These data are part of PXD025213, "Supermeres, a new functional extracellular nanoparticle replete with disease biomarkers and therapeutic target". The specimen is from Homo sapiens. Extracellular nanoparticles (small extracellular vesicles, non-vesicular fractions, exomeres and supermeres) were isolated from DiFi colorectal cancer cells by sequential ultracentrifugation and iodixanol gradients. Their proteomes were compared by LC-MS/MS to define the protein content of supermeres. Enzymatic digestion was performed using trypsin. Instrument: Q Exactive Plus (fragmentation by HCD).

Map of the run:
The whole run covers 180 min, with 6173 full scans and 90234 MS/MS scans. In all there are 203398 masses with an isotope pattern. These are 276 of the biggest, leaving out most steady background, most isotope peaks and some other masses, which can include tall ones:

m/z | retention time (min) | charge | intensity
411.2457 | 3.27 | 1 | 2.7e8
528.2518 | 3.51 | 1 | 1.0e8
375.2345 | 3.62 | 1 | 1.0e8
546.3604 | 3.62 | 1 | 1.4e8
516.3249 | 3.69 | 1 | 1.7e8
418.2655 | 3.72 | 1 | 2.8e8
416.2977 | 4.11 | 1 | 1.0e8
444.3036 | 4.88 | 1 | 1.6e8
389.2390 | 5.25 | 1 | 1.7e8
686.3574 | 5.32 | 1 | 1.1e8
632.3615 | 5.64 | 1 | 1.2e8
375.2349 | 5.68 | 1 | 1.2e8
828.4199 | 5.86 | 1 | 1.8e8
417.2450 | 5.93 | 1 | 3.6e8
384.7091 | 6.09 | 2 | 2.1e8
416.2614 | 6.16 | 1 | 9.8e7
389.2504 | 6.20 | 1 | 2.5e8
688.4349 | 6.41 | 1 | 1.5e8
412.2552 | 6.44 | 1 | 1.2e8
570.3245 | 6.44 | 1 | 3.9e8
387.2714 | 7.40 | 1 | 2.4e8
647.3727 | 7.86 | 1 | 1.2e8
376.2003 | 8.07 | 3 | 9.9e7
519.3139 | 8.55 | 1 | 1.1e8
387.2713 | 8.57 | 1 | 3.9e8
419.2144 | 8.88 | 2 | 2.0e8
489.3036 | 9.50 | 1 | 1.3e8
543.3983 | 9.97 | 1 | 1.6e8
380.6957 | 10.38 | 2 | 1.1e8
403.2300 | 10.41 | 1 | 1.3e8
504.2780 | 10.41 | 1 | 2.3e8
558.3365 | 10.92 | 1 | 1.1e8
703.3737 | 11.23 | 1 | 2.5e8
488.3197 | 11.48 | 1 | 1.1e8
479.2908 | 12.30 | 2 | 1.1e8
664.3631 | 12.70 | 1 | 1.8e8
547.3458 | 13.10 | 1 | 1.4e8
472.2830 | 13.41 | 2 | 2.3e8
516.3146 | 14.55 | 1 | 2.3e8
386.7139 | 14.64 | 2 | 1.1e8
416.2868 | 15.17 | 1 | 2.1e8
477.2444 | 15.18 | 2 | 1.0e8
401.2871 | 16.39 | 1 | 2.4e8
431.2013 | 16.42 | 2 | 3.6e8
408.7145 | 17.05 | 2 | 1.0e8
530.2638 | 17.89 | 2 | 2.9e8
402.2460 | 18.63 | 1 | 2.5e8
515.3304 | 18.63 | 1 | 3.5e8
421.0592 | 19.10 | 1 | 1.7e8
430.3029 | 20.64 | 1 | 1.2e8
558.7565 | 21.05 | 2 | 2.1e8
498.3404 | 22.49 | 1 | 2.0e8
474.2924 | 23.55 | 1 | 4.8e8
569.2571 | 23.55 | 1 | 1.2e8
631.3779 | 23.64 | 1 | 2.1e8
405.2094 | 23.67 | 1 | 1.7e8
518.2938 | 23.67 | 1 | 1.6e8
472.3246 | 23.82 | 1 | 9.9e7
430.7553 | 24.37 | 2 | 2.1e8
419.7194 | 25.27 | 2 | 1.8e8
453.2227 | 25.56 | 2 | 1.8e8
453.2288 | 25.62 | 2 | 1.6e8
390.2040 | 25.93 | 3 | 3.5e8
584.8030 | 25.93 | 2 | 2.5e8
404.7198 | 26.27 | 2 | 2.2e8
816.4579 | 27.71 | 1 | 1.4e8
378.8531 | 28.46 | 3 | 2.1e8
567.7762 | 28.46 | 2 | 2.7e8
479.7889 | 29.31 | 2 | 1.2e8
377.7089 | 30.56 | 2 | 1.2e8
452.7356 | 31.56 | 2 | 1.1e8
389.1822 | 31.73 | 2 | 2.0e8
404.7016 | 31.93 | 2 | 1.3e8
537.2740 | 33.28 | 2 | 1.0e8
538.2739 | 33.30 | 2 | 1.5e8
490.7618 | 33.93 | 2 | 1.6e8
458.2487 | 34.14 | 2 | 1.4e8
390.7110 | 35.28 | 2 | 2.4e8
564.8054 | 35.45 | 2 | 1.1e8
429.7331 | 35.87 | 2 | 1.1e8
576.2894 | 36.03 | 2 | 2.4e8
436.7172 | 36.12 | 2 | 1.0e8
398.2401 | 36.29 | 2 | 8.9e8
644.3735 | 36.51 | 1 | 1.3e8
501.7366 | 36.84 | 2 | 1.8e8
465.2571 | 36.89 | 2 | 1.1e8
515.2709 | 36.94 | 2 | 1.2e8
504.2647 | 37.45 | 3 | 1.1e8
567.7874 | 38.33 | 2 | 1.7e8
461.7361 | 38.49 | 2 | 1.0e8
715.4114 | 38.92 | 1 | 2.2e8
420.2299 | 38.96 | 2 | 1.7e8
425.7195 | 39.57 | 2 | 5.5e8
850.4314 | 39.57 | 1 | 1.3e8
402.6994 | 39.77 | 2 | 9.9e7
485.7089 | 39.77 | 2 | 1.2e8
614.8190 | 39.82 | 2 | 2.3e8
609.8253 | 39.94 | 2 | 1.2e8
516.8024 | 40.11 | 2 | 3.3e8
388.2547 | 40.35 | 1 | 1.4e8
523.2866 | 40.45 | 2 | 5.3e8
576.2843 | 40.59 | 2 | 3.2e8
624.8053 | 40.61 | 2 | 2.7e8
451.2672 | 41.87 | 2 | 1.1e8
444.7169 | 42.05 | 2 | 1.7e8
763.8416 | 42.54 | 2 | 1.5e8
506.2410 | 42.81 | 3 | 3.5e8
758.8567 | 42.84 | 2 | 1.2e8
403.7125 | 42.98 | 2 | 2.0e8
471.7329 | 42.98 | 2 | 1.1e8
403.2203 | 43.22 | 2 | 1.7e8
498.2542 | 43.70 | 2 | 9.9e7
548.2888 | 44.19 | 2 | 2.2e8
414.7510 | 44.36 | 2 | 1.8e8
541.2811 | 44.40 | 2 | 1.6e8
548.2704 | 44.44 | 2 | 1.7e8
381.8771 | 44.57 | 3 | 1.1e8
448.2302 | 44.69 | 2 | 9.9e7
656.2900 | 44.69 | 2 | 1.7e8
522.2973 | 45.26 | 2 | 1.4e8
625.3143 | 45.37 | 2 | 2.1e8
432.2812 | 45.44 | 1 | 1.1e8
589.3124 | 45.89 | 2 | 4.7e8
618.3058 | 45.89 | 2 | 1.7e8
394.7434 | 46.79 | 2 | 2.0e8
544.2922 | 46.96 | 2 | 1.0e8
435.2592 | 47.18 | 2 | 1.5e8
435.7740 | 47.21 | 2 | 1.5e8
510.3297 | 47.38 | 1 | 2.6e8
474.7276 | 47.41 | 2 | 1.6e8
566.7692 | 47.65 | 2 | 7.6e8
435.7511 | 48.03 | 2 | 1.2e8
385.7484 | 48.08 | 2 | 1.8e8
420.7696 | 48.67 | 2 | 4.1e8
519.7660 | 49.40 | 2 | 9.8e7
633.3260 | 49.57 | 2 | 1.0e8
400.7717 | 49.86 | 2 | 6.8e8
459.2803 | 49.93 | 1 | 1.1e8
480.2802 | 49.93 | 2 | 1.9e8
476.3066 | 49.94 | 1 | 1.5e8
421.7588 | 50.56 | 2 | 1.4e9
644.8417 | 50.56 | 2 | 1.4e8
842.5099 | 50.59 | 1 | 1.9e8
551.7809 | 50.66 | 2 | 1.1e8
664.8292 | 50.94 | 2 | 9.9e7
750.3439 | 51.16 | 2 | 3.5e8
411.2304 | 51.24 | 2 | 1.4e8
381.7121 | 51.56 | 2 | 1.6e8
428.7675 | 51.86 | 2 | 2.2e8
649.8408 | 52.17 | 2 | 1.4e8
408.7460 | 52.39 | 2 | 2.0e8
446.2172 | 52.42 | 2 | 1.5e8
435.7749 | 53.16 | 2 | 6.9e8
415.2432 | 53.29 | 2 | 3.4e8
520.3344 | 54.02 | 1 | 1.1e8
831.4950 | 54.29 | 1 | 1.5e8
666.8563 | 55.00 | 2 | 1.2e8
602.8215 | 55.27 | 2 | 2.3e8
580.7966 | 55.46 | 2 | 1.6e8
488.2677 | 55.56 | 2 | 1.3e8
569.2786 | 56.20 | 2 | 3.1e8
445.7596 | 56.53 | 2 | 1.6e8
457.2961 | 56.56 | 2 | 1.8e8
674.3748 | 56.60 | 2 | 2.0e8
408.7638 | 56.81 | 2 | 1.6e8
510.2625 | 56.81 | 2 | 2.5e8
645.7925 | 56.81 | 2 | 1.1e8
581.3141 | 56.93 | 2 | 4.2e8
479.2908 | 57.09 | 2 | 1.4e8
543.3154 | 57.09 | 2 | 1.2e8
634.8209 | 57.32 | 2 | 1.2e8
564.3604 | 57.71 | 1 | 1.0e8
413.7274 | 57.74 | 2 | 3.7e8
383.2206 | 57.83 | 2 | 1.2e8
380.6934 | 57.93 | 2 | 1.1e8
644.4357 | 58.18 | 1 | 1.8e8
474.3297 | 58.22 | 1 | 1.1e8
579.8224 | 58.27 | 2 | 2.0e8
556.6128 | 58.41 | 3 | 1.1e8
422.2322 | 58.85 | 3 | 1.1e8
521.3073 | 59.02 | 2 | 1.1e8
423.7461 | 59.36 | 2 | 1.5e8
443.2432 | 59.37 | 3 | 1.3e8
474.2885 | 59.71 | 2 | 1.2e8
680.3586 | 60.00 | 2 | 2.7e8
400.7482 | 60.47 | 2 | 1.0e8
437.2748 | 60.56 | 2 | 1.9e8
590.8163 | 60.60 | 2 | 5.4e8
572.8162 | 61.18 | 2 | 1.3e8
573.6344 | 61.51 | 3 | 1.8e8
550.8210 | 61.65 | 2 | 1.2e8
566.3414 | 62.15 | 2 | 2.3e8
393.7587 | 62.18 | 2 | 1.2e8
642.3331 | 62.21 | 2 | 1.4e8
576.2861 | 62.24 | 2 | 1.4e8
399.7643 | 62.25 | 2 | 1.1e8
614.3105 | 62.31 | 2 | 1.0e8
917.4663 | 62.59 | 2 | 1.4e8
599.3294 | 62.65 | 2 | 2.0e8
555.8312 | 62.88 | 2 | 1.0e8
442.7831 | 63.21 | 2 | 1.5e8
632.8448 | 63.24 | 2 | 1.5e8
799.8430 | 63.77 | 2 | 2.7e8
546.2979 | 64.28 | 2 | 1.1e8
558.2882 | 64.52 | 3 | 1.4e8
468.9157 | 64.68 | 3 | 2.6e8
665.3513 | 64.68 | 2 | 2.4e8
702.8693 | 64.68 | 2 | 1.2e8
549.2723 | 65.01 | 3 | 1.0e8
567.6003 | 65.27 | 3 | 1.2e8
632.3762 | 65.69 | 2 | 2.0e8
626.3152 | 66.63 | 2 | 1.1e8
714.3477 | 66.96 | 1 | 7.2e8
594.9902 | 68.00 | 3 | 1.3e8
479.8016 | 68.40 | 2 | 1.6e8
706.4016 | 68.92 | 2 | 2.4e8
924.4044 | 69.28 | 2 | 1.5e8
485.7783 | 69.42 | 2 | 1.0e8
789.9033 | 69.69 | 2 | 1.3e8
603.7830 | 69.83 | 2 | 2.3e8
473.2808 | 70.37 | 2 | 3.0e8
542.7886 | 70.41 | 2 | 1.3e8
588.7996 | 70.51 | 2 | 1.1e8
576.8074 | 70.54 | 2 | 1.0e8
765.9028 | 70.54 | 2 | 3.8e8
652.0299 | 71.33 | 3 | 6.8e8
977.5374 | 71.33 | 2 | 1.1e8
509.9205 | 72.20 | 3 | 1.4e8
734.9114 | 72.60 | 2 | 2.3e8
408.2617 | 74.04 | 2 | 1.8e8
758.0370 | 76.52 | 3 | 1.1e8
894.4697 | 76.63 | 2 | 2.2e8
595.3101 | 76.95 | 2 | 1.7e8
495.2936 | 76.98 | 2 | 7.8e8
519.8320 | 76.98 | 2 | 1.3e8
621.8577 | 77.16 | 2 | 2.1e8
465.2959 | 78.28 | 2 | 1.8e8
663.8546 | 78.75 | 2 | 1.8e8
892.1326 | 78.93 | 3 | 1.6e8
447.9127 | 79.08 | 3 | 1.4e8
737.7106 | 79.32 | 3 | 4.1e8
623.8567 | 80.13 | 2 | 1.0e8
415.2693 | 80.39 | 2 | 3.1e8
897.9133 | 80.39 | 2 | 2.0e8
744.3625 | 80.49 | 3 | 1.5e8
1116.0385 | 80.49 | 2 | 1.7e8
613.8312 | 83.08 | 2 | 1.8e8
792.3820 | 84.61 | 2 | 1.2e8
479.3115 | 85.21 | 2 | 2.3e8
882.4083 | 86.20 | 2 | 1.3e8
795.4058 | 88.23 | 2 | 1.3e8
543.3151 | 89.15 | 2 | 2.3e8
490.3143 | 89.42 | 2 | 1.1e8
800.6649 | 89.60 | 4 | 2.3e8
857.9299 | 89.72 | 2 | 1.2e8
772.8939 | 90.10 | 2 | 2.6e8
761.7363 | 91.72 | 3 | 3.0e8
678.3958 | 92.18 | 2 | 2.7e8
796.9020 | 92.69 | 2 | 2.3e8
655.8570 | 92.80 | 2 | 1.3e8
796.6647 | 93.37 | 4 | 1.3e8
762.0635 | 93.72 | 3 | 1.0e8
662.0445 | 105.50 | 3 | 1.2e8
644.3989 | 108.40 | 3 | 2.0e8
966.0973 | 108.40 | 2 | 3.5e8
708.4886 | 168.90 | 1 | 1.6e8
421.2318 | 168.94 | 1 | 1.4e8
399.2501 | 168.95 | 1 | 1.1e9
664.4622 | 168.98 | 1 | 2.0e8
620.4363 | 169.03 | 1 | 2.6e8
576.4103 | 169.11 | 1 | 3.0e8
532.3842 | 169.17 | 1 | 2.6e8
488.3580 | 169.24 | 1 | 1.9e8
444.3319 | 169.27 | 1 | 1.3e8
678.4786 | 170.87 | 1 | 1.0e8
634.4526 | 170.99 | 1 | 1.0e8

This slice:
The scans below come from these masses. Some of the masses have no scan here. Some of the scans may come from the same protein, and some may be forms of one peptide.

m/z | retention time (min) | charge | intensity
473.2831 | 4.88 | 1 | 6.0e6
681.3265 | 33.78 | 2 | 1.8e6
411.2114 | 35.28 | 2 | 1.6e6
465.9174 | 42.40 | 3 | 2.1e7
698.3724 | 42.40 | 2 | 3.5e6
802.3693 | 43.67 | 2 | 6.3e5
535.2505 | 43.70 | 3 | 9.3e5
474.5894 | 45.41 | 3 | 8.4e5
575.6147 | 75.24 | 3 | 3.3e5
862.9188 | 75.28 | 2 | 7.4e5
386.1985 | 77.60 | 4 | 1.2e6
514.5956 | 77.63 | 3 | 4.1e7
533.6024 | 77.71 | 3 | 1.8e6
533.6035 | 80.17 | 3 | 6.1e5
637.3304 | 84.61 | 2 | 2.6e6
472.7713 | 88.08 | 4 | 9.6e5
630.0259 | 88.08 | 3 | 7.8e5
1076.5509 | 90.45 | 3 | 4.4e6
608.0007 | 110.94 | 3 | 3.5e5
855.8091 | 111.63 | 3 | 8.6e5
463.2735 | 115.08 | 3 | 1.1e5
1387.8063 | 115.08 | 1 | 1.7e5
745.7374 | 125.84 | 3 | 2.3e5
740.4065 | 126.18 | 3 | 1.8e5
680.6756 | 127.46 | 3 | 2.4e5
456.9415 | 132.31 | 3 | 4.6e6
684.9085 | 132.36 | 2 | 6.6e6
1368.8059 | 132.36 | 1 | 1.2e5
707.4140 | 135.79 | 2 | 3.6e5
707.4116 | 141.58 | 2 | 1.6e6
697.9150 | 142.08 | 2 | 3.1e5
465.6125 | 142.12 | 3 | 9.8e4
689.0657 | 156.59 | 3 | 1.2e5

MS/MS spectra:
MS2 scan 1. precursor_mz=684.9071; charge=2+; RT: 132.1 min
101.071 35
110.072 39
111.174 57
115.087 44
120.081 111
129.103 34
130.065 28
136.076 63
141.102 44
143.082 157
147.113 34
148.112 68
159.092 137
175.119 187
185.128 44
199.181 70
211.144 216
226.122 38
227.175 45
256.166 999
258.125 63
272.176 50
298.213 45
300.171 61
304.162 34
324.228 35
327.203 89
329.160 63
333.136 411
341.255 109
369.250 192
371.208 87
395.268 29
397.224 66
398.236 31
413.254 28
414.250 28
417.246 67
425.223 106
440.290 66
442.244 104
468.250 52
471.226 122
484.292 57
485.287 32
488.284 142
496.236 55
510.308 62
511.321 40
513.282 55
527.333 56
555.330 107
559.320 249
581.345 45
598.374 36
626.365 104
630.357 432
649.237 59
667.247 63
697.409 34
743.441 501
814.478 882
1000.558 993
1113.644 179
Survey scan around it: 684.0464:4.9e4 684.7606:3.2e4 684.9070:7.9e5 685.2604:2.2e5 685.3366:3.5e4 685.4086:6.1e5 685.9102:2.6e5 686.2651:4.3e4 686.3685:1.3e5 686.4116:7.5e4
Peak annotations:
175.119 → y1
304.162 → y2
417.246 → y3
488.284 → y4
559.320 → y5
630.357 → y6
743.441 → y7
814.478 → y8
1000.558 → y9
1113.644 → y10
143.082 → b2
256.166 → b3
369.250 → b4
555.330 → b5
626.365 → b6
115.087 → a2
341.255 → a4
527.333 → a5
598.374 → a6
185.128 → int(AL)
199.181 → int(LL-CO)
227.175 → int(LL)
258.125 → int(WA)
272.176 → int(LW-CO)
298.213 → int(ALL)
300.171 → int(LW)
327.203 → int(ALAA)
371.208 → int(LWA)
413.254 → int(LLW)
442.244 → int(WALA)
484.292 → int(ALLW)
159.092 → imm(W)
Candidate: AALLWALAAALER - 0.99
Source protein: Aldehyde dehydrogenase family 16 member A1 (ALDH16A1, Q8IZ83)

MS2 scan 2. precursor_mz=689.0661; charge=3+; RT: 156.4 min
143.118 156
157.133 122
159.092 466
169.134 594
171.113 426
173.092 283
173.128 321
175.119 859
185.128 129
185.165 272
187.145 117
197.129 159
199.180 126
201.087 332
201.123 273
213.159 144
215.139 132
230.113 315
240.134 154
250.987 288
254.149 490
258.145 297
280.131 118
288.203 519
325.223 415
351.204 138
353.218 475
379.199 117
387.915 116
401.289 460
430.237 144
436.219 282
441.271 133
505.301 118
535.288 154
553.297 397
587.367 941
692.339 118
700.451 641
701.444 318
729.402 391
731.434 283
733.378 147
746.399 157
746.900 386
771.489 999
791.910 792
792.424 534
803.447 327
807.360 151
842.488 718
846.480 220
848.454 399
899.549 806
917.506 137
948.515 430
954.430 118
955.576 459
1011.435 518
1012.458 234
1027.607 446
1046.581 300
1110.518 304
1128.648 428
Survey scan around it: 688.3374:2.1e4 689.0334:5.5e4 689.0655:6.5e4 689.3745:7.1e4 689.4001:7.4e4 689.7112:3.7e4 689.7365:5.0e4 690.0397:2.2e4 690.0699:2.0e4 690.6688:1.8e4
Peak annotations:
175.119 → y1
288.203 → y2
401.289 → y3
587.367 → y4
700.451 → y5
771.489 → y6
899.549 → y7
1027.607 → y8
1128.648 → y9
201.087 → b2
553.297 → b6
280.131 → b3-H2O
379.199 → b4-H2O
436.219 → b5-H2O
535.288 → b6-H2O
173.092 → a2
254.149 → int(PVG)
353.218 → int(PVGV)
159.092 → imm(W)
Candidate: EAPVGVLASLTQQALWLLR - 0.99
Source protein: Neurobeachin-like protein 2 (NBEAL2, Q6ZNJ1)
Probably mixed in: RPFGISALIVGFDFDGTPR, 3+, precursor 689.04. Ions: y6 692.339, b7 729.402, y7 807.360, b8 842.488, y8 954.430, b9 955.576, y10 1110.518

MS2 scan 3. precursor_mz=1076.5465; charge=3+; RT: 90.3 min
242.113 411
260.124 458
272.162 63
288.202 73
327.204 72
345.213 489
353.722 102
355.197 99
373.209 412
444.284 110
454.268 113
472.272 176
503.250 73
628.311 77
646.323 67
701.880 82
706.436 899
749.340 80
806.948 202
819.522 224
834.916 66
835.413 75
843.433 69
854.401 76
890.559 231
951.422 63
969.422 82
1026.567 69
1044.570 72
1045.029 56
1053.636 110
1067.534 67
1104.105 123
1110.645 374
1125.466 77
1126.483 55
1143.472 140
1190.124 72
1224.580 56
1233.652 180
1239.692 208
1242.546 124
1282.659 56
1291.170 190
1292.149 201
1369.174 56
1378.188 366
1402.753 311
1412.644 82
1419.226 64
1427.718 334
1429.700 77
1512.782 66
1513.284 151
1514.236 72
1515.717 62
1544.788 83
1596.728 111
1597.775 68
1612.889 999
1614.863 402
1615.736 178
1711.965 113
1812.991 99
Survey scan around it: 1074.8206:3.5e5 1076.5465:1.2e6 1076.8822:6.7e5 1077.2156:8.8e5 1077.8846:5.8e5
Peak annotations:
288.202 → y2
706.436 → y6
353.722 → y6++
819.522 → y7
890.559 → y8
1110.645 → y10
1239.692 → y11
1402.753 → y12
701.880 → y12++
1612.889 → y14
806.948 → y14++
1711.965 → y15
1513.284 → y28++
260.124 → b3
373.209 → b4
472.272 → b5
345.213 → y6-NH3++
1419.226 → y26-H2O++
242.113 → b3-H2O
355.197 → b4-H2O
454.268 → b5-H2O
444.284 → a5
272.162 → int(TGI)
503.250 → int(PIYE)
Candidate: TTGIVM(+31.99)DSGDGVTHIVPIYEGYALPHAILR - 0.30
Source protein: Beta-actin-like protein 2 (ACTBL2, Q562R1), if the peptide is right

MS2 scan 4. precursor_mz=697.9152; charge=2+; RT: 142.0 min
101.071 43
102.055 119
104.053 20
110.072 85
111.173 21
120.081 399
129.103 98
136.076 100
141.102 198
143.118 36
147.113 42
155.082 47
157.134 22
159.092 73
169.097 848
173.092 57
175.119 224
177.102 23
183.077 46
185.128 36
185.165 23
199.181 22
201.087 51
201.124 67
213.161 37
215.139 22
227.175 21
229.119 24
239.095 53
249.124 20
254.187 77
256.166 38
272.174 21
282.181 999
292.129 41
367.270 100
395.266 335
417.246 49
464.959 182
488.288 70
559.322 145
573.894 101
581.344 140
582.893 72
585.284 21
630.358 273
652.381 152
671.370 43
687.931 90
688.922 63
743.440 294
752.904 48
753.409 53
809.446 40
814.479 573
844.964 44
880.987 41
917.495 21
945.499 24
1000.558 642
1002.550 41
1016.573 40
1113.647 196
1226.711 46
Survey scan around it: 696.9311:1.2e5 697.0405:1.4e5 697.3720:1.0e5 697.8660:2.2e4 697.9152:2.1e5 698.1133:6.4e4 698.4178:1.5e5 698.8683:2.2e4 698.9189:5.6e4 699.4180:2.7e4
Compared with scan 1, this peptide measures about 26.02 Da heavier. Shared peaks include that scan's y3, y4, y5, y6, y7, y8, y9 and y10. Moved by the same mass: that scan's b2 to 169.097, b3 to 282.181, b4 to 395.266, b5 to 581.344, b6 to 652.381.
Peak annotations:
175.119 → y1
417.246 → y3
488.288 → y4
559.322 → y5
630.358 → y6
743.440 → y7
814.479 → y8
1000.558 → y9
1113.647 → y10
169.097 → b2
282.181 → b3
395.266 → b4
581.344 → b5
652.381 → b6
141.102 → a2
254.187 → a3
367.270 → a4
157.134 → int(AL-CO)
185.128 → int(AL)
199.181 → int(LL-CO)
227.175 → int(LL)
256.166 → int(ALA)
102.055 → imm(E)
159.092 → imm(W)
Candidate: (+26.02)-AALLWALAAALER - 0.90
Source protein: Aldehyde dehydrogenase family 16 member A1 (ALDH16A1, Q8IZ83)

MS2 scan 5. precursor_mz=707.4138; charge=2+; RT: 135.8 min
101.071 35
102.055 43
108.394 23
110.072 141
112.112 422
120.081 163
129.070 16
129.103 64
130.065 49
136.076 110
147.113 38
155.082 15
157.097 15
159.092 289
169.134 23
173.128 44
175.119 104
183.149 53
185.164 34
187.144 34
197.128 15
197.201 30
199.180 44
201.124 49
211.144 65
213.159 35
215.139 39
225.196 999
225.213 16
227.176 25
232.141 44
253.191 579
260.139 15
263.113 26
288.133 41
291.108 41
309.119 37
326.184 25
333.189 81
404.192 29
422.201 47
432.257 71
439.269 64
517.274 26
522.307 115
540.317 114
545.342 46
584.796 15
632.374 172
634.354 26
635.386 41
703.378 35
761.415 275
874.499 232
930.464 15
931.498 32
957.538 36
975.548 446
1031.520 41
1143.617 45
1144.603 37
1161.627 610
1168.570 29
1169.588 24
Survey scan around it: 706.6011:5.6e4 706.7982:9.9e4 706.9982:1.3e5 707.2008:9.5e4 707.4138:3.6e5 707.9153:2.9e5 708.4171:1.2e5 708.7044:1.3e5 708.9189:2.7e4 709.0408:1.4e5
Peak annotations:
175.119 → y1
232.141 → y2
333.189 → y3
432.257 → y4
545.342 → y5
632.374 → y6
761.415 → y7
874.499 → y8
975.548 → y9
1161.627 → y10
253.191 → b2
439.269 → b3
540.317 → b4
957.538 → y9-H2O
1143.617 → y10-H2O
1144.603 → y10-NH3
522.307 → b4-H2O
635.386 → b5-H2O
112.112 → a1
225.196 → a2
173.128 → int(SL-CO)
185.164 → int(LV-CO)
187.144 → int(TL-CO)
197.128 → int(TL-H2O)
201.124 → int(SL)
213.159 → int(LV)
215.139 → int(TL)
260.139 → int(WT-CO)
288.133 → int(WT)
102.055 → imm(E)
159.092 → imm(W)
Candidate: (+26.02)-LLWTLESLVTGR - 0.75
Source protein: Aldehyde dehydrogenase family 16 member A1 (ALDH16A1, Q8IZ83), if the peptide is right

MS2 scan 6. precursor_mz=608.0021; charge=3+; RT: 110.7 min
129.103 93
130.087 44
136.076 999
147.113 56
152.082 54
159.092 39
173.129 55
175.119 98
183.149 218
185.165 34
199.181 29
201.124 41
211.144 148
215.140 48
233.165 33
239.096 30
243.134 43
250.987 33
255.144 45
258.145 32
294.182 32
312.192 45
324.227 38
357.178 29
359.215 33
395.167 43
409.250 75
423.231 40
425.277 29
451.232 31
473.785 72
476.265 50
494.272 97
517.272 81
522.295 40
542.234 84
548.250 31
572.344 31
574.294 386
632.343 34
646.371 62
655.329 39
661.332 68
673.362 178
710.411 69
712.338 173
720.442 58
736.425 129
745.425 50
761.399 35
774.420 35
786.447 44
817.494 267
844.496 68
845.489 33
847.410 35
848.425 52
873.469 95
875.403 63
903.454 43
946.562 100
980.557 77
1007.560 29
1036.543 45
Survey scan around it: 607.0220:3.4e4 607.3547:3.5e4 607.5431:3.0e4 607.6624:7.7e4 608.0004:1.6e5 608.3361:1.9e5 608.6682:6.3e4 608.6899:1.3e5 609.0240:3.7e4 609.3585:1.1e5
Peak annotations:
175.119 → y1
517.272 → y5
574.294 → y6
673.362 → y7
786.447 → y8
312.192 → b3
425.277 → b4
710.411 → b7
873.469 → b8
1036.543 → b9
255.144 → y2-NH3
655.329 → y12-NH3++
294.182 → b3-H2O
183.149 → int(PL-CO)
211.144 → int(PL)
324.227 → int(PLI)
136.076 → imm(Y)
Candidate: TPLIADVYYIVGGTSPR - 0.99
Source protein: N-acylethanolamine-hydrolyzing acid amidase (NAAA, Q02083)

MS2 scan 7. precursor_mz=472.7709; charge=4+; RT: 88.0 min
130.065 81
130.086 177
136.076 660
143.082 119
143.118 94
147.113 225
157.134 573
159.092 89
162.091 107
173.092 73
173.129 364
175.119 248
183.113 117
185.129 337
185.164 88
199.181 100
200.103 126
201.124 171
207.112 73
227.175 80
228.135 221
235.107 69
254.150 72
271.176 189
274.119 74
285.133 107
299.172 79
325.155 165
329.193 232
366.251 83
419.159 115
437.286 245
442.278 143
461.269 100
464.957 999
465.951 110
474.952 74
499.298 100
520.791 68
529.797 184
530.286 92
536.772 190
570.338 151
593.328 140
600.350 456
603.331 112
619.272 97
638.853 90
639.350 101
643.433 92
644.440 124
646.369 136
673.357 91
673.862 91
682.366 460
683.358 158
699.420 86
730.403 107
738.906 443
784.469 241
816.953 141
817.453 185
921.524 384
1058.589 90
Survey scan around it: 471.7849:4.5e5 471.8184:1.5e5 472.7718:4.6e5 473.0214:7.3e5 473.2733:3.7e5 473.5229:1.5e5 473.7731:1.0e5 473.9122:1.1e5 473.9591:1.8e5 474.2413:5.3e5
Peak annotations:
175.119 → y1
329.193 → y3
442.278 → y4
570.338 → y5
784.469 → y7
921.524 → y8
461.269 → y8++
1058.589 → y9
529.797 → y9++
638.853 → y11++
682.366 → y12++
738.906 → y13++
816.953 → y15++
185.129 → b2
603.331 → b12++
520.791 → y9-H2O++
673.357 → y12-H2O++
730.403 → y13-NH3++
157.134 → a2
200.103 → int(AAG)
228.135 → int(AGV)
299.172 → int(QLG)
639.350 → y11++ M+1
673.862 → y12-H2O++ M+1
817.453 → y15++ M+1
Candidate: LAAGVLSAFHHTLQLGPR - 0.99
Source protein: Interleukin-17D (IL17D, Q8TAD2)

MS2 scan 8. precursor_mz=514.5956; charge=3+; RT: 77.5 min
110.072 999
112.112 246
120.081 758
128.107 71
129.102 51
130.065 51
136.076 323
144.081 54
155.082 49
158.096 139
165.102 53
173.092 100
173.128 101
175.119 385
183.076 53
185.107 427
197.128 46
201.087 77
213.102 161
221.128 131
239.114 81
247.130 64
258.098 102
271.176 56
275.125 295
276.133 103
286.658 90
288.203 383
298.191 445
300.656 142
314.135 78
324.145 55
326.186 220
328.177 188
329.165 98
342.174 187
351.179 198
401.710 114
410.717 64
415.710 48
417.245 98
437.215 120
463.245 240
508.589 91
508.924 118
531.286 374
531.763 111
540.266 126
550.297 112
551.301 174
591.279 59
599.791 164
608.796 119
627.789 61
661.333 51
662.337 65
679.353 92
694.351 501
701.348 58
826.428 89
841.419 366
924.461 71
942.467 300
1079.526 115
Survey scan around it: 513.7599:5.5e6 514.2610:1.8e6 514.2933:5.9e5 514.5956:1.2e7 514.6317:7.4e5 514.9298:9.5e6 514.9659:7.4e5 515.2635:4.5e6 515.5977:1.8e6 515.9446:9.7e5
Peak annotations:
175.119 → y1
288.203 → y2
417.245 → y3
531.286 → y4
694.351 → y5
841.419 → y6
942.467 → y7
1079.526 → y8
540.266 → y8++
701.348 → b5
627.789 → b9++
271.176 → y2-NH3
924.461 → y7-H2O
508.589 → parent-H2O+++
239.114 → int(HT)
110.072 → imm(H)
120.081 → imm(F)
136.076 → imm(Y)
508.924 → parent-H2O+++ M+1
Candidate: IWYHTFYNELR - 0.90
Source protein: Beta-actin-like protein 2 (ACTBL2, Q562R1)

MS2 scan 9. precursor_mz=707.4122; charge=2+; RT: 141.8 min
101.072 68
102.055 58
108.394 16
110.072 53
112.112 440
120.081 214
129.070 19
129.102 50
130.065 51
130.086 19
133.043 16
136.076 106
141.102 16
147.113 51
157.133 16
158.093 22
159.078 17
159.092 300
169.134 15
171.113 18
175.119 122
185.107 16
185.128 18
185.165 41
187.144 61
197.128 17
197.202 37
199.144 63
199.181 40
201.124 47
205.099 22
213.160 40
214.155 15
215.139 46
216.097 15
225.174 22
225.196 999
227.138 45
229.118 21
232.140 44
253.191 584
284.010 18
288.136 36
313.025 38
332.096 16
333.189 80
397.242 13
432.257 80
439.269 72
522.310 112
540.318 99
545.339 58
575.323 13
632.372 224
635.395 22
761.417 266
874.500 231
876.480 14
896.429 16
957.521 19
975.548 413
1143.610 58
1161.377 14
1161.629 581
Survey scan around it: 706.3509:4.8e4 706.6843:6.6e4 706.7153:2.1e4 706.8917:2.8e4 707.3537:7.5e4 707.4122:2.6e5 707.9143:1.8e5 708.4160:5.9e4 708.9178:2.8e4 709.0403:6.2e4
Peak annotations:
175.119 → y1
232.140 → y2
333.189 → y3
432.257 → y4
545.339 → y5
632.372 → y6
761.417 → y7
874.500 → y8
975.548 → y9
1161.629 → y10
253.191 → b2
439.269 → b3
540.318 → b4
158.093 → y1-NH3
1143.610 → y10-H2O
522.310 → b4-H2O
635.395 → b5-H2O
112.112 → a1
225.196 → a2
159.078 → int(TG)
185.165 → int(LV-CO)
187.144 → int(TL-CO)
197.128 → int(TL-H2O)
201.124 → int(SL)
213.160 → int(LV)
215.139 → int(TL)
288.136 → int(WT)
102.055 → imm(E)
159.092 → imm(W)
Candidate: (+26.02)-LLWTLESLVTGR - 0.80
Source protein: Aldehyde dehydrogenase family 16 member A1 (ALDH16A1, Q8IZ83), if the peptide is right

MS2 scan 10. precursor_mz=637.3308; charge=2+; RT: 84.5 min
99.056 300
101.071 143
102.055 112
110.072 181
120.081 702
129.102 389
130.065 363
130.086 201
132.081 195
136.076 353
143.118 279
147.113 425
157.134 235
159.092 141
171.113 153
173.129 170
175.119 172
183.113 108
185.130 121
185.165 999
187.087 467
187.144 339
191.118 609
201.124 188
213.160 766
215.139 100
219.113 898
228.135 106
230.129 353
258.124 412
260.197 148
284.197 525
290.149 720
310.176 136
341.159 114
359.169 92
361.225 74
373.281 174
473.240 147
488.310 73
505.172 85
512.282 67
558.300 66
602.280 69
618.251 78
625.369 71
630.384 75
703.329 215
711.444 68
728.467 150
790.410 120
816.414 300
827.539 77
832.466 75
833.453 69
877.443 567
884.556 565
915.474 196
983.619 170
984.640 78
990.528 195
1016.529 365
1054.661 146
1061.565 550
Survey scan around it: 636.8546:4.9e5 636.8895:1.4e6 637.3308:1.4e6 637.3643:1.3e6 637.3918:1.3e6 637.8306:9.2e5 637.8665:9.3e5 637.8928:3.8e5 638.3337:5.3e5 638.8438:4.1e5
Peak annotations:
147.113 → y1
310.176 → y2
473.240 → y3
602.280 → y4
703.329 → y5
816.414 → y6
915.474 → y7
1016.529 → y8
258.124 → b2
359.169 → b3
129.102 → y1-H2O
130.086 → y1-NH3
341.159 → b3-H2O
230.129 → a2
102.055 → imm(E)
136.076 → imm(Y)
159.092 → imm(W)
Candidate: AWTVLTEYYK - 0.99
Source protein: Bifunctional 3'-phosphoadenosine 5'-phosphosulfate synthase 1 (PAPSS1, O43252)
Probably mixed in: IVAISC(+57.02)AADILK, 2+, precursor 637.36. Ions: b2 213.160, y2 260.197, b3 284.197, y3 373.281, y4 488.310, y6 630.384, y7 790.410, y8 877.443, y9 990.528, y10 1061.565

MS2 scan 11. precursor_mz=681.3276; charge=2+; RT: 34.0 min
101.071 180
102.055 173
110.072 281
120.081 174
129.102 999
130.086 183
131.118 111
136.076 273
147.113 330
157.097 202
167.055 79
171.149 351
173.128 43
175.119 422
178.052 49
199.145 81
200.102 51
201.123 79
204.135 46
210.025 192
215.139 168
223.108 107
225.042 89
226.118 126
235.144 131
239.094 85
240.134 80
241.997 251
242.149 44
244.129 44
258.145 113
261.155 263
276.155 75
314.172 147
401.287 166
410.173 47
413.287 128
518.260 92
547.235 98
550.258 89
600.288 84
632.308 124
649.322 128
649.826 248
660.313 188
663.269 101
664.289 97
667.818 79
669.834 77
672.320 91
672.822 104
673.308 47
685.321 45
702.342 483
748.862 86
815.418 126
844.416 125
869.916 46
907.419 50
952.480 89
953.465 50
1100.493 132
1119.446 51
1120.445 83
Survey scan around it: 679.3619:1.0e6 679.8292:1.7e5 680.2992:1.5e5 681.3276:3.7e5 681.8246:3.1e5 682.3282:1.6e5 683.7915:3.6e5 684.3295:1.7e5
Peak annotations:
147.113 → y1
261.155 → y2
702.342 → y6
815.418 → y7
952.480 → y8
550.258 → y9++
410.173 → b3
547.235 → b4
660.313 → b5
129.102 → y1-H2O
130.086 → y1-NH3
244.129 → y2-NH3
685.321 → y6-NH3
518.260 → y9-CH4SO++
235.144 → a2
672.320 → parent-H2O++
672.822 → parent-NH3++
101.071 → imm(Q)
110.072 → imm(H)
136.076 → imm(Y)
Candidate: VYM(+15.99)HLPQTDNK - 0.99
Source protein: DNA-directed RNA polymerase II subunit RPB1 (POLR2A, P24928)

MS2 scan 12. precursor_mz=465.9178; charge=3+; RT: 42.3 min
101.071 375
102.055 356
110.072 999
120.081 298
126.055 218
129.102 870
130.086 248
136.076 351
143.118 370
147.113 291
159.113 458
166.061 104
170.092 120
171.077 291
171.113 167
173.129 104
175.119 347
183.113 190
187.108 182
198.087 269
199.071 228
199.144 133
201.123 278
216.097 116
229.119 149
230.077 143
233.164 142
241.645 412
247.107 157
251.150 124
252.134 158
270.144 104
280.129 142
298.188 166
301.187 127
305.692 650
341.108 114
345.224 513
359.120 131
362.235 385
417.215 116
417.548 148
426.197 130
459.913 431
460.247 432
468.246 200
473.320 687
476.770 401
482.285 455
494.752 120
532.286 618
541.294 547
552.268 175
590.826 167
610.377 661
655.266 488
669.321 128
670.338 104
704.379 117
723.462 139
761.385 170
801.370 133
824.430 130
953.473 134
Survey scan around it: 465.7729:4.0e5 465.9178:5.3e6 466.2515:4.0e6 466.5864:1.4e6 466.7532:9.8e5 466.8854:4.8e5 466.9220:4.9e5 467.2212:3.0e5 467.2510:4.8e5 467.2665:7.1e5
Peak annotations:
147.113 → y1
473.320 → y4
610.377 → y5
305.692 → y5++
723.462 → y6
362.235 → y6++
476.770 → y8++
541.294 → y9++
590.826 → y10++
216.097 → b2
129.102 → y1-H2O
130.086 → y1-NH3
532.286 → y9-H2O++
198.087 → b2-H2O
199.071 → b2-NH3
426.197 → b4-H2O
655.266 → b6-H2O
101.071 → a1
459.913 → parent-H2O+++
143.118 → int(GL-CO)
159.113 → int(SV-CO)
171.113 → int(GL)
187.108 → int(SV)
201.123 → int(VE-CO)
229.119 → int(VE)
230.077 → int(ND)
251.150 → int(IH)
341.108 → int(END-H2O)
359.120 → int(END)
102.055 → imm(E)
110.072 → imm(H)
460.247 → parent-H2O+++ M+1
Candidate: QSVENDIHGLRK - 0.99
Source protein: Keratin, type I cytoskeletal 18 (KRT18, P05783) (or a close relative)

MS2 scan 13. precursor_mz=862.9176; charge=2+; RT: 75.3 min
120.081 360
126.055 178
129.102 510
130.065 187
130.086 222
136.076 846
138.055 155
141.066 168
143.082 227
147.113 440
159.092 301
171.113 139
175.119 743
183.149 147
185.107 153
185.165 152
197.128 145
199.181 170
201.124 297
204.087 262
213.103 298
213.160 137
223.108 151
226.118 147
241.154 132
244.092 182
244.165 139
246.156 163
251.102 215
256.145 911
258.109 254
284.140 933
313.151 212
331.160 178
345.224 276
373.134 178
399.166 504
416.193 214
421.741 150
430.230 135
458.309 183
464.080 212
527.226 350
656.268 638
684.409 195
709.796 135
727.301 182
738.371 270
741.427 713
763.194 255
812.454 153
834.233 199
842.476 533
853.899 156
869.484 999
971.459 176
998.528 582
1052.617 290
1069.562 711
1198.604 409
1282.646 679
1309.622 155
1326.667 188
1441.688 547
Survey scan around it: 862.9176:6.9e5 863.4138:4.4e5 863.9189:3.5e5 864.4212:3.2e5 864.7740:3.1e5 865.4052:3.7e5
Peak annotations:
175.119 → y1
345.224 → y3
458.309 → y4
684.409 → y6
741.427 → y7
869.484 → y9
998.528 → y10
1069.562 → y11
1198.604 → y12
1326.667 → y13
1441.688 → y14
284.140 → b2
399.166 → b3
527.226 → b4
656.268 → b5
727.301 → b6
256.145 → a2
171.113 → int(LG)
226.118 → int(AGP)
244.092 → int(DQ)
258.109 → int(QE)
373.134 → int(DQE)
159.092 → imm(W)
Candidate: (+26.02)-AWDQEAEGAGPELGLR - 0.85
Source protein: Aldehyde dehydrogenase family 16 member A1 (ALDH16A1, Q8IZ83)

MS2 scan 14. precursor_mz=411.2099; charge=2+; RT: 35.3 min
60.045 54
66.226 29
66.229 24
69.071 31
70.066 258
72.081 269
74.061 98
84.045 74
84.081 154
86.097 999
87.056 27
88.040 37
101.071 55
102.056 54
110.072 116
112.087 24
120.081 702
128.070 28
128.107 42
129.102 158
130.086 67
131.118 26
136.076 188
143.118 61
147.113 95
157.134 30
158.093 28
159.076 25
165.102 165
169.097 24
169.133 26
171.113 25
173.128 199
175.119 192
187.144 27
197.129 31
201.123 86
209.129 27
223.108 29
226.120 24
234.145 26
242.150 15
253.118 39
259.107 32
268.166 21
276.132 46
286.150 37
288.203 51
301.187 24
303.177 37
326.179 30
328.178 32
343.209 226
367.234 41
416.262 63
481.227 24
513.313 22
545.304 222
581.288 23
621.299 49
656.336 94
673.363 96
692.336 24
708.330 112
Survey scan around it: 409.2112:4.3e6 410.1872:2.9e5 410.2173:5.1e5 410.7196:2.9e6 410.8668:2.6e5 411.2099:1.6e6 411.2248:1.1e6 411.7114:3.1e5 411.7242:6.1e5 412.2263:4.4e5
Peak annotations:
175.119 → y1
343.209 → y3
621.299 → y5
708.330 → y6
201.123 → b2
158.093 → y1-NH3
326.179 → y3-NH3
173.128 → a2
60.045 → imm(S)
70.066 → imm(P)
86.097 → imm(L/I)
88.040 → imm(D)
112.087 → imm(R-NH3)
136.076 → imm(Y)
Candidate: ISYDPAR - 0.95
Source protein: Interleukin-17D (IL17D, Q8TAD2)

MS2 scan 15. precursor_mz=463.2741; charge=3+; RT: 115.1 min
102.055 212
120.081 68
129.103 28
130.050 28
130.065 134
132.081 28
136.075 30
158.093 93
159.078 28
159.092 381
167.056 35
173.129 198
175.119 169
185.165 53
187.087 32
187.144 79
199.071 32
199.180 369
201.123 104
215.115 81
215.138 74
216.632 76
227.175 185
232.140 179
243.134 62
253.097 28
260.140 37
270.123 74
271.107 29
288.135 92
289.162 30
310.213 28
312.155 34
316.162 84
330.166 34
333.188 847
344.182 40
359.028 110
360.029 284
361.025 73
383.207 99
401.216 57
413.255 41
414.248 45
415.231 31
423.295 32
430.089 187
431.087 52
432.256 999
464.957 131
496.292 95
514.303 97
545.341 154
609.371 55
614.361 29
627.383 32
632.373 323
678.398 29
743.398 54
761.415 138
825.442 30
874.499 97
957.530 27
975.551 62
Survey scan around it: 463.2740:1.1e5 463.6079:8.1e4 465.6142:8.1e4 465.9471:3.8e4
Peak annotations:
175.119 → y1
232.140 → y2
333.188 → y3
432.256 → y4
216.632 → y4++
545.341 → y5
632.373 → y6
761.415 → y7
874.499 → y8
975.551 → y9
227.175 → b2
413.255 → b3
514.303 → b4
627.383 → b5
158.093 → y1-NH3
215.115 → y2-NH3
316.162 → y3-NH3
414.248 → y4-H2O
415.231 → y4-NH3
614.361 → y6-H2O
743.398 → y7-H2O
957.530 → y9-H2O
496.292 → b4-H2O
609.371 → b5-H2O
199.180 → a2
159.078 → int(TG)
173.129 → int(SL-CO)
187.144 → int(TL-CO)
201.123 → int(SL)
215.138 → int(TL)
243.134 → int(LE)
260.140 → int(WT-CO)
270.123 → int(WT-H2O)
288.135 → int(WT)
312.155 → int(LES-H2O)
330.166 → int(LES)
344.182 → int(TLE)
383.207 → int(LWT-H2O)
401.216 → int(LWT)
102.055 → imm(E)
159.092 → imm(W)
Candidate: LLWTLESLVTGR - 0.99
Source protein: Aldehyde dehydrogenase family 16 member A1 (ALDH16A1, Q8IZ83)

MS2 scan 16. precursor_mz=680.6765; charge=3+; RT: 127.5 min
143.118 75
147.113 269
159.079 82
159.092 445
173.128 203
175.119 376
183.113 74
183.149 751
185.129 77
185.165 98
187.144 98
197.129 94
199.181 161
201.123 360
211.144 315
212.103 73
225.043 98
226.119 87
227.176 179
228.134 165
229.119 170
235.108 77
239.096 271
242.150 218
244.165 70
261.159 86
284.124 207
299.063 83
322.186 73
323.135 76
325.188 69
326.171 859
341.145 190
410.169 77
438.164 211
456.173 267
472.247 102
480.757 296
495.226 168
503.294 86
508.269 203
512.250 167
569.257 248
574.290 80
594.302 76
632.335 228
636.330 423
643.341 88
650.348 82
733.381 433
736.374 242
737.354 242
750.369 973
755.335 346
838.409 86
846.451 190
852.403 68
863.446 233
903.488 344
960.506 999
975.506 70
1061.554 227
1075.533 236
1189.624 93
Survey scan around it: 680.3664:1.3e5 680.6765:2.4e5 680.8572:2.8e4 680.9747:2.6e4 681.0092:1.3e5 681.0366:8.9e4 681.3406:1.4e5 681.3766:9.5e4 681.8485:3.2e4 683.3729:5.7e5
Peak annotations:
175.119 → y1
322.186 → y2
508.269 → y3
636.330 → y5
750.369 → y6
863.446 → y7
960.506 → y8
480.757 → y8++
1075.533 → y9
643.341 → y11++
736.374 → y12++
341.145 → b4
456.173 → b5
569.257 → b6
755.335 → b7
472.247 → y8-NH3++
323.135 → b4-H2O
438.164 → b5-H2O
183.149 → int(PL-CO)
201.123 → int(DI-CO)
211.144 → int(PL)
226.119 → int(GPA)
228.134 → int(LN)
229.119 → int(DI)
284.124 → int(PAD)
325.188 → int(PLN)
326.171 → int(PLD)
512.250 → int(DIWP)
650.348 → int(PLDPLN)
159.092 → imm(W)
Candidate: DGPADIWPLDPLNGAWFR - 0.99
Source protein: N-acylethanolamine-hydrolyzing acid amidase (NAAA, Q02083)

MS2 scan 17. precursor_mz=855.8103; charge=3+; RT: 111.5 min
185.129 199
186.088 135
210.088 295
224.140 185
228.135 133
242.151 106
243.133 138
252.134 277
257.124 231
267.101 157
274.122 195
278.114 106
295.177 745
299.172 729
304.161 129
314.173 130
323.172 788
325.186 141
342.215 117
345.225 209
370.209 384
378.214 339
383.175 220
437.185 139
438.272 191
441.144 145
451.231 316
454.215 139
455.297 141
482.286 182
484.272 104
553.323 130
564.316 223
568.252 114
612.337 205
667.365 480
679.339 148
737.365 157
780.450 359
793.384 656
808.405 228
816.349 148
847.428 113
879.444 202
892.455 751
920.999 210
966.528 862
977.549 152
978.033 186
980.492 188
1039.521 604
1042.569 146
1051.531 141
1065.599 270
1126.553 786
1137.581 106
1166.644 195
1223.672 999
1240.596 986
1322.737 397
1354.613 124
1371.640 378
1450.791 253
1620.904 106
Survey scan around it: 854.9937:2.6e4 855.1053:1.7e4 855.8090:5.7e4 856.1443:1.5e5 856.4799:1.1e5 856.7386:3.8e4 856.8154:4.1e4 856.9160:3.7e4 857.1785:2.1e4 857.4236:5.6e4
Peak annotations:
345.225 → y3
482.286 → y4
553.323 → y5
667.365 → y6
780.450 → y7
966.528 → y8
1065.599 → y9
1166.644 → y10
1223.672 → y11
1322.737 → y12
1450.791 → y13
1620.904 → y15
920.999 → y17++
977.549 → y18++
299.172 → b3
370.209 → b4
612.337 → b6
342.215 → a4
257.124 → int(GQA)
278.114 → int(GYG)
314.173 → int(ALE)
Candidate: LGQALELGYGLQVGTVWINAHGLR - 0.99
Source protein: Aldehyde dehydrogenase family 16 member A1 (ALDH16A1, Q8IZ83)

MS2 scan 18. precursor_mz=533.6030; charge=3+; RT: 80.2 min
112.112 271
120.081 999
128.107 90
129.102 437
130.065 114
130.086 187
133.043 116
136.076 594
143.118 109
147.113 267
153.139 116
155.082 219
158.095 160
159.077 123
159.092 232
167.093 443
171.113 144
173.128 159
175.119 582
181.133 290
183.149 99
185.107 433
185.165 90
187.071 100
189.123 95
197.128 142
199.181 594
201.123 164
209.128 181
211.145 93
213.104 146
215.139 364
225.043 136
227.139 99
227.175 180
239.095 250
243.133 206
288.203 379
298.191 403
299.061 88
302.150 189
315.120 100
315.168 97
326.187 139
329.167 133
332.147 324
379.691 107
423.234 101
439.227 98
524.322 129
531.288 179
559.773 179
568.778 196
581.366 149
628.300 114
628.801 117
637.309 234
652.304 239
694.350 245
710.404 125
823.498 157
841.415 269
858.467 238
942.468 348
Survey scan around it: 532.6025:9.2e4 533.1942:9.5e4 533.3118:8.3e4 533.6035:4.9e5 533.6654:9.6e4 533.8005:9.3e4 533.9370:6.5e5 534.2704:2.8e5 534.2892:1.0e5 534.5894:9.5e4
Against scan 8, this peptide measures about 57.02 Da heavier. Recurring here: scan 8's y1, y2, y4, y5, y6 and y7. Moved by the same mass, divided by the ion's charge: that scan's y8++ to 568.778.
Peak annotations:
175.119 → y1
288.203 → y2
209.128 → y3++
531.288 → y4
694.350 → y5
841.415 → y6
942.468 → y7
568.778 → y8++
158.095 → y1-NH3
559.773 → y8-H2O++
120.081 → imm(F)
136.076 → imm(Y)
159.092 → imm(W)
Candidate: IWYH(+57.02)TFYNELR - 0.65; else (+57.02)-IWYHTFYNELR - 0.25
Too few site-determining ions to place the modification firmly.
Source protein: Beta-actin-like protein 2 (ACTBL2, Q562R1)

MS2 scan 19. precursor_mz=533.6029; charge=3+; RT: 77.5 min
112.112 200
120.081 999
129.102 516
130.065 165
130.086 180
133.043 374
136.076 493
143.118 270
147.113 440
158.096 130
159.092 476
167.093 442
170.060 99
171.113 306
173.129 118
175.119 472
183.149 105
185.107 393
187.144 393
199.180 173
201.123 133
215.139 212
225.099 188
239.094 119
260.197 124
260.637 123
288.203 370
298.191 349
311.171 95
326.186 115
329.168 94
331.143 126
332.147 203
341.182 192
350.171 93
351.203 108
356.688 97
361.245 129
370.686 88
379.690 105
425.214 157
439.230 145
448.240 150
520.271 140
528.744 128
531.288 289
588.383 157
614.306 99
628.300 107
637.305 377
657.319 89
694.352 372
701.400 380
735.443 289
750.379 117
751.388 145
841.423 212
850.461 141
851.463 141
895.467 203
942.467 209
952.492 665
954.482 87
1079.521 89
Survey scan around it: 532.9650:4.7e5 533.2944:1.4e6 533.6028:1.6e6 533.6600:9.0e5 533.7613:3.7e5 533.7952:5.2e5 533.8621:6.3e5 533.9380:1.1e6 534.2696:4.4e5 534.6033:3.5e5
Compared with scan 8, this peptide measures about 57.02 Da heavier. The peaks in common include scan 8's y1, y2, y4, y5, y6, y7 and y8.
Peak annotations:
175.119 → y1
288.203 → y2
531.288 → y4
694.352 → y5
841.423 → y6
942.467 → y7
1079.521 → y8
171.113 → b1
657.319 → b4
143.118 → a1
120.081 → imm(F)
136.076 → imm(Y)
159.092 → imm(W)
Candidate: (+57.02)-IWYHTFYNELR - 0.85
Source protein: Beta-actin-like protein 2 (ACTBL2, Q562R1)

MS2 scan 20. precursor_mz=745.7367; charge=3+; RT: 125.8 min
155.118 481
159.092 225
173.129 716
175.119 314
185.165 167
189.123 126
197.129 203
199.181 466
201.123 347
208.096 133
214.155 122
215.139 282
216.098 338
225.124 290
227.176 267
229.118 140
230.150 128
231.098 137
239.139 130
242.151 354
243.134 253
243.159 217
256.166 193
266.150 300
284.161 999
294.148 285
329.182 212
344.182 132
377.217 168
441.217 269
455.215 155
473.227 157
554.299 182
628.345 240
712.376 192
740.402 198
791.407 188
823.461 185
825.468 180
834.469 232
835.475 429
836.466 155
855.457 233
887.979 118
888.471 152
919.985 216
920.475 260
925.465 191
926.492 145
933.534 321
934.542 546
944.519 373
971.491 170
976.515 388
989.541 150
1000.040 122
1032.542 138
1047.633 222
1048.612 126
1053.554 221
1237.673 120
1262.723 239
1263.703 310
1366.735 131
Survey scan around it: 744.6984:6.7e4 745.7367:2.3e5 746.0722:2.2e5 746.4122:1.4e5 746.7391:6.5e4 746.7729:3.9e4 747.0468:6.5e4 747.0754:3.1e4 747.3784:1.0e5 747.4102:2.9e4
Peak annotations:
294.148 → y2
441.217 → y3
554.299 → y4
925.465 → y7
1053.554 → y8
1237.673 → y10
1366.735 → y11
740.402 → y12++
855.457 → y14++
919.985 → y15++
976.515 → y16++
284.161 → b2
230.150 → y2-CH4SO
377.217 → y3-CH4SO
823.461 → y14-CH4SO++
887.979 → y15-CH4SO++
944.519 → y16-CH4SO++
266.150 → b2-H2O
256.166 → a2
344.182 → int(LET)
473.227 → int(LETE)
Candidate: (+42.01)-LQLETEIEALKEELLFM(+15.99)K - 0.70
Source protein: Keratin, type I cytoskeletal 18 (KRT18, P05783) (or a close relative), if the peptide is right

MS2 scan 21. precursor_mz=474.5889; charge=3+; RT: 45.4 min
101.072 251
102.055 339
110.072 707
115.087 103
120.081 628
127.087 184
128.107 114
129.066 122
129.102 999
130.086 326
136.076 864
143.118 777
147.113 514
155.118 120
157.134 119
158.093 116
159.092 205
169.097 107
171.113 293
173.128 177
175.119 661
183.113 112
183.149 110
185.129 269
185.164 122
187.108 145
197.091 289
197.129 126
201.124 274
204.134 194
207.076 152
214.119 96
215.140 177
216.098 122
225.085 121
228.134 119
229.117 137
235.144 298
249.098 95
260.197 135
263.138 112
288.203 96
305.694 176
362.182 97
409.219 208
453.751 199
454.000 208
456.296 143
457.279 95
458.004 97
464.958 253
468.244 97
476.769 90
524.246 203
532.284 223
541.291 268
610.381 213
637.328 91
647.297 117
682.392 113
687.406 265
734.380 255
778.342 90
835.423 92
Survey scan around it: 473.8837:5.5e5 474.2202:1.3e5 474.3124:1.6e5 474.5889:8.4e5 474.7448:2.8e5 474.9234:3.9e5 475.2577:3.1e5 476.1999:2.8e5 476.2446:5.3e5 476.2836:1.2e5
Peak annotations: none
Candidate: no confident match

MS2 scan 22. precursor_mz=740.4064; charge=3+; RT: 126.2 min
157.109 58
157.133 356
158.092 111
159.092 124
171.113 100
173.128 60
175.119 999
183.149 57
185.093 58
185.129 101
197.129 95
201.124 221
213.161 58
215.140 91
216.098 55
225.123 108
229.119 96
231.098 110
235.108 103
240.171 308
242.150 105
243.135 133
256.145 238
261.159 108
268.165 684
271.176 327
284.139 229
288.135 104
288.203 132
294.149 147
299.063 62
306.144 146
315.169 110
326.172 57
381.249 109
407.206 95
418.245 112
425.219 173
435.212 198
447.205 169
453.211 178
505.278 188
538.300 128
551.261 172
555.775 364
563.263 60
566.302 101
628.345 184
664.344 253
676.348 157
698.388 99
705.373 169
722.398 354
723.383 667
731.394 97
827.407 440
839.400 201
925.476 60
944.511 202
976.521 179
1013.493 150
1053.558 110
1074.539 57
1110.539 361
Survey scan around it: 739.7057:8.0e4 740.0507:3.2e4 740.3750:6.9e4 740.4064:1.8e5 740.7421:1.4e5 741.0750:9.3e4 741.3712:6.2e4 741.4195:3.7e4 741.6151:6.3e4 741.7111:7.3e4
Peak annotations: none
Candidate: no peptide assigned

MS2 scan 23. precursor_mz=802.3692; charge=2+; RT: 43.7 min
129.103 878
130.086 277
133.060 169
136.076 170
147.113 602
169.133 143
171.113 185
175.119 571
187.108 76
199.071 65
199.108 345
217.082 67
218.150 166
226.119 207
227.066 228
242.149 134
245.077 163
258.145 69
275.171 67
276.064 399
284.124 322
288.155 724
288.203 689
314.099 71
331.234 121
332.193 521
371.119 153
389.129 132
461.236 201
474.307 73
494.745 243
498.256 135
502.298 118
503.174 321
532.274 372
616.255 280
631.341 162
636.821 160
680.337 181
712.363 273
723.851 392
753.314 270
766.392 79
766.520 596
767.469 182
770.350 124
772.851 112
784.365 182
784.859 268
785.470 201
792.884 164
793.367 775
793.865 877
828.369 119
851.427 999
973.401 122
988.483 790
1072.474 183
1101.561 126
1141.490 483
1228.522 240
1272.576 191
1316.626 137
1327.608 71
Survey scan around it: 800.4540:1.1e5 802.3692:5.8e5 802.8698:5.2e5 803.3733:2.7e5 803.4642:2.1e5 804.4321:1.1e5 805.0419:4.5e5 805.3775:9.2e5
Peak annotations:
147.113 → y1
218.150 → y2
275.171 → y3
332.193 → y4
461.236 → y5
532.274 → y6
631.341 → y7
851.427 → y9
988.483 → y10
494.745 → y10++
1101.561 → y11
636.821 → y13++
680.337 → y14++
723.851 → y15++
245.077 → b2
389.129 → b4
503.174 → b5
616.255 → b6
753.314 → b7
973.401 → b9
1072.474 → b10
129.103 → y1-H2O
130.086 → y1-NH3
258.145 → y3-NH3
227.066 → b2-H2O
314.099 → b3-H2O
371.119 → b4-H2O
217.082 → a2
793.367 → parent-H2O++
793.865 → parent-NH3++
171.113 → int(VA)
136.076 → imm(Y)
Candidate: (+42.01)-DSSGNLHGYVAEGGAK - 0.85
Source protein: Aldehyde dehydrogenase family 16 member A1 (ALDH16A1, Q8IZ83)

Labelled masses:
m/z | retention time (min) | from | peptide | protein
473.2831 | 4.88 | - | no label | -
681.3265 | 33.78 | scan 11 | VYM(+15.99)HLPQTDNK | POLR2A
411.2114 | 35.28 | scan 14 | ISYDPAR | IL17D
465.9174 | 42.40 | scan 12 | QSVENDIHGLRK | KRT18 (or a close relative)
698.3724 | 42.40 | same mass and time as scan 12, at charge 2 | QSVENDIHGLRK | KRT18 (or a close relative)
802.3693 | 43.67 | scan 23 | (+42.01)-DSSGNLHGYVAEGGAK | ALDH16A1
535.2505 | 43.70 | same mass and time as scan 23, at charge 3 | (+42.01)-DSSGNLHGYVAEGGAK | ALDH16A1
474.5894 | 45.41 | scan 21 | no label | -
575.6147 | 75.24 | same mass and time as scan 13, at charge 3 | (+26.02)-AWDQEAEGAGPELGLR | ALDH16A1
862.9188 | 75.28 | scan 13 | (+26.02)-AWDQEAEGAGPELGLR | ALDH16A1
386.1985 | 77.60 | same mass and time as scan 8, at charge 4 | IWYHTFYNELR | ACTBL2
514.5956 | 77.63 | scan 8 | IWYHTFYNELR | ACTBL2
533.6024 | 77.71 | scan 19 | (+57.02)-IWYHTFYNELR | ACTBL2
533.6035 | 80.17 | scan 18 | IWYH(+57.02)TFYNELR (site uncertain) | ACTBL2
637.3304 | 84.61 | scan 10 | AWTVLTEYYK | PAPSS1
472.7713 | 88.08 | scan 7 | LAAGVLSAFHHTLQLGPR | IL17D
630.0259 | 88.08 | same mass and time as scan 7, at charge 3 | LAAGVLSAFHHTLQLGPR | IL17D
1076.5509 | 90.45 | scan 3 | TTGIVM(+31.99)DSGDGVTHIVPIYEGYALPHAILR (only a guess) | ACTBL2, if the peptide is right
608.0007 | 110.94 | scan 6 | TPLIADVYYIVGGTSPR | NAAA
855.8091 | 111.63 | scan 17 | LGQALELGYGLQVGTVWINAHGLR | ALDH16A1
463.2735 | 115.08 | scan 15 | LLWTLESLVTGR | ALDH16A1
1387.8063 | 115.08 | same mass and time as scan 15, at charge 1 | LLWTLESLVTGR | ALDH16A1
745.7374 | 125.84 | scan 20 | (+42.01)-LQLETEIEALKEELLFM(+15.99)K (uncertain) | KRT18 (or a close relative), if the peptide is right
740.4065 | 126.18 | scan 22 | no label | -
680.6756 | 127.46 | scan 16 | DGPADIWPLDPLNGAWFR | NAAA
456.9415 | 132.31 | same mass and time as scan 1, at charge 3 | AALLWALAAALER | ALDH16A1
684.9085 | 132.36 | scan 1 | AALLWALAAALER | ALDH16A1
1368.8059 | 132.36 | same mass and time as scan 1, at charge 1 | AALLWALAAALER | ALDH16A1
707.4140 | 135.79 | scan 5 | (+26.02)-LLWTLESLVTGR (uncertain) | ALDH16A1, if the peptide is right
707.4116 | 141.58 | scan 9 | (+26.02)-LLWTLESLVTGR (uncertain) | ALDH16A1, if the peptide is right
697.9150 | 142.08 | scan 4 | (+26.02)-AALLWALAAALER | ALDH16A1
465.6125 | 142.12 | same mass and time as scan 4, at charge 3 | (+26.02)-AALLWALAAALER | ALDH16A1
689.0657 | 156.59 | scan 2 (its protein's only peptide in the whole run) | EAPVGVLASLTQQALWLLR | NBEAL2 (rests on one peptide)

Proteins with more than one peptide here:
- Scans 1, 4, 13, 15, 17 and 23: 5 peptides of Aldehyde dehydrogenase family 16 member A1 (ALDH16A1, Q8IZ83). These scans cover residues 118-129, 435-458, 549-564, 589-601 and 774-789 of its 802 residues. Scans 5 and 9 may belong here too.
- Scans 6 and 16: 2 peptides of N-acylethanolamine-hydrolyzing acid amidase (NAAA, Q02083). These scans cover residues 240-256 and 266-283 of its 359 residues.
- Scans 7 and 14: 2 peptides of Interleukin-17D (IL17D, Q8TAD2). These scans cover residues 46-63 and 98-104 of its 202 residues.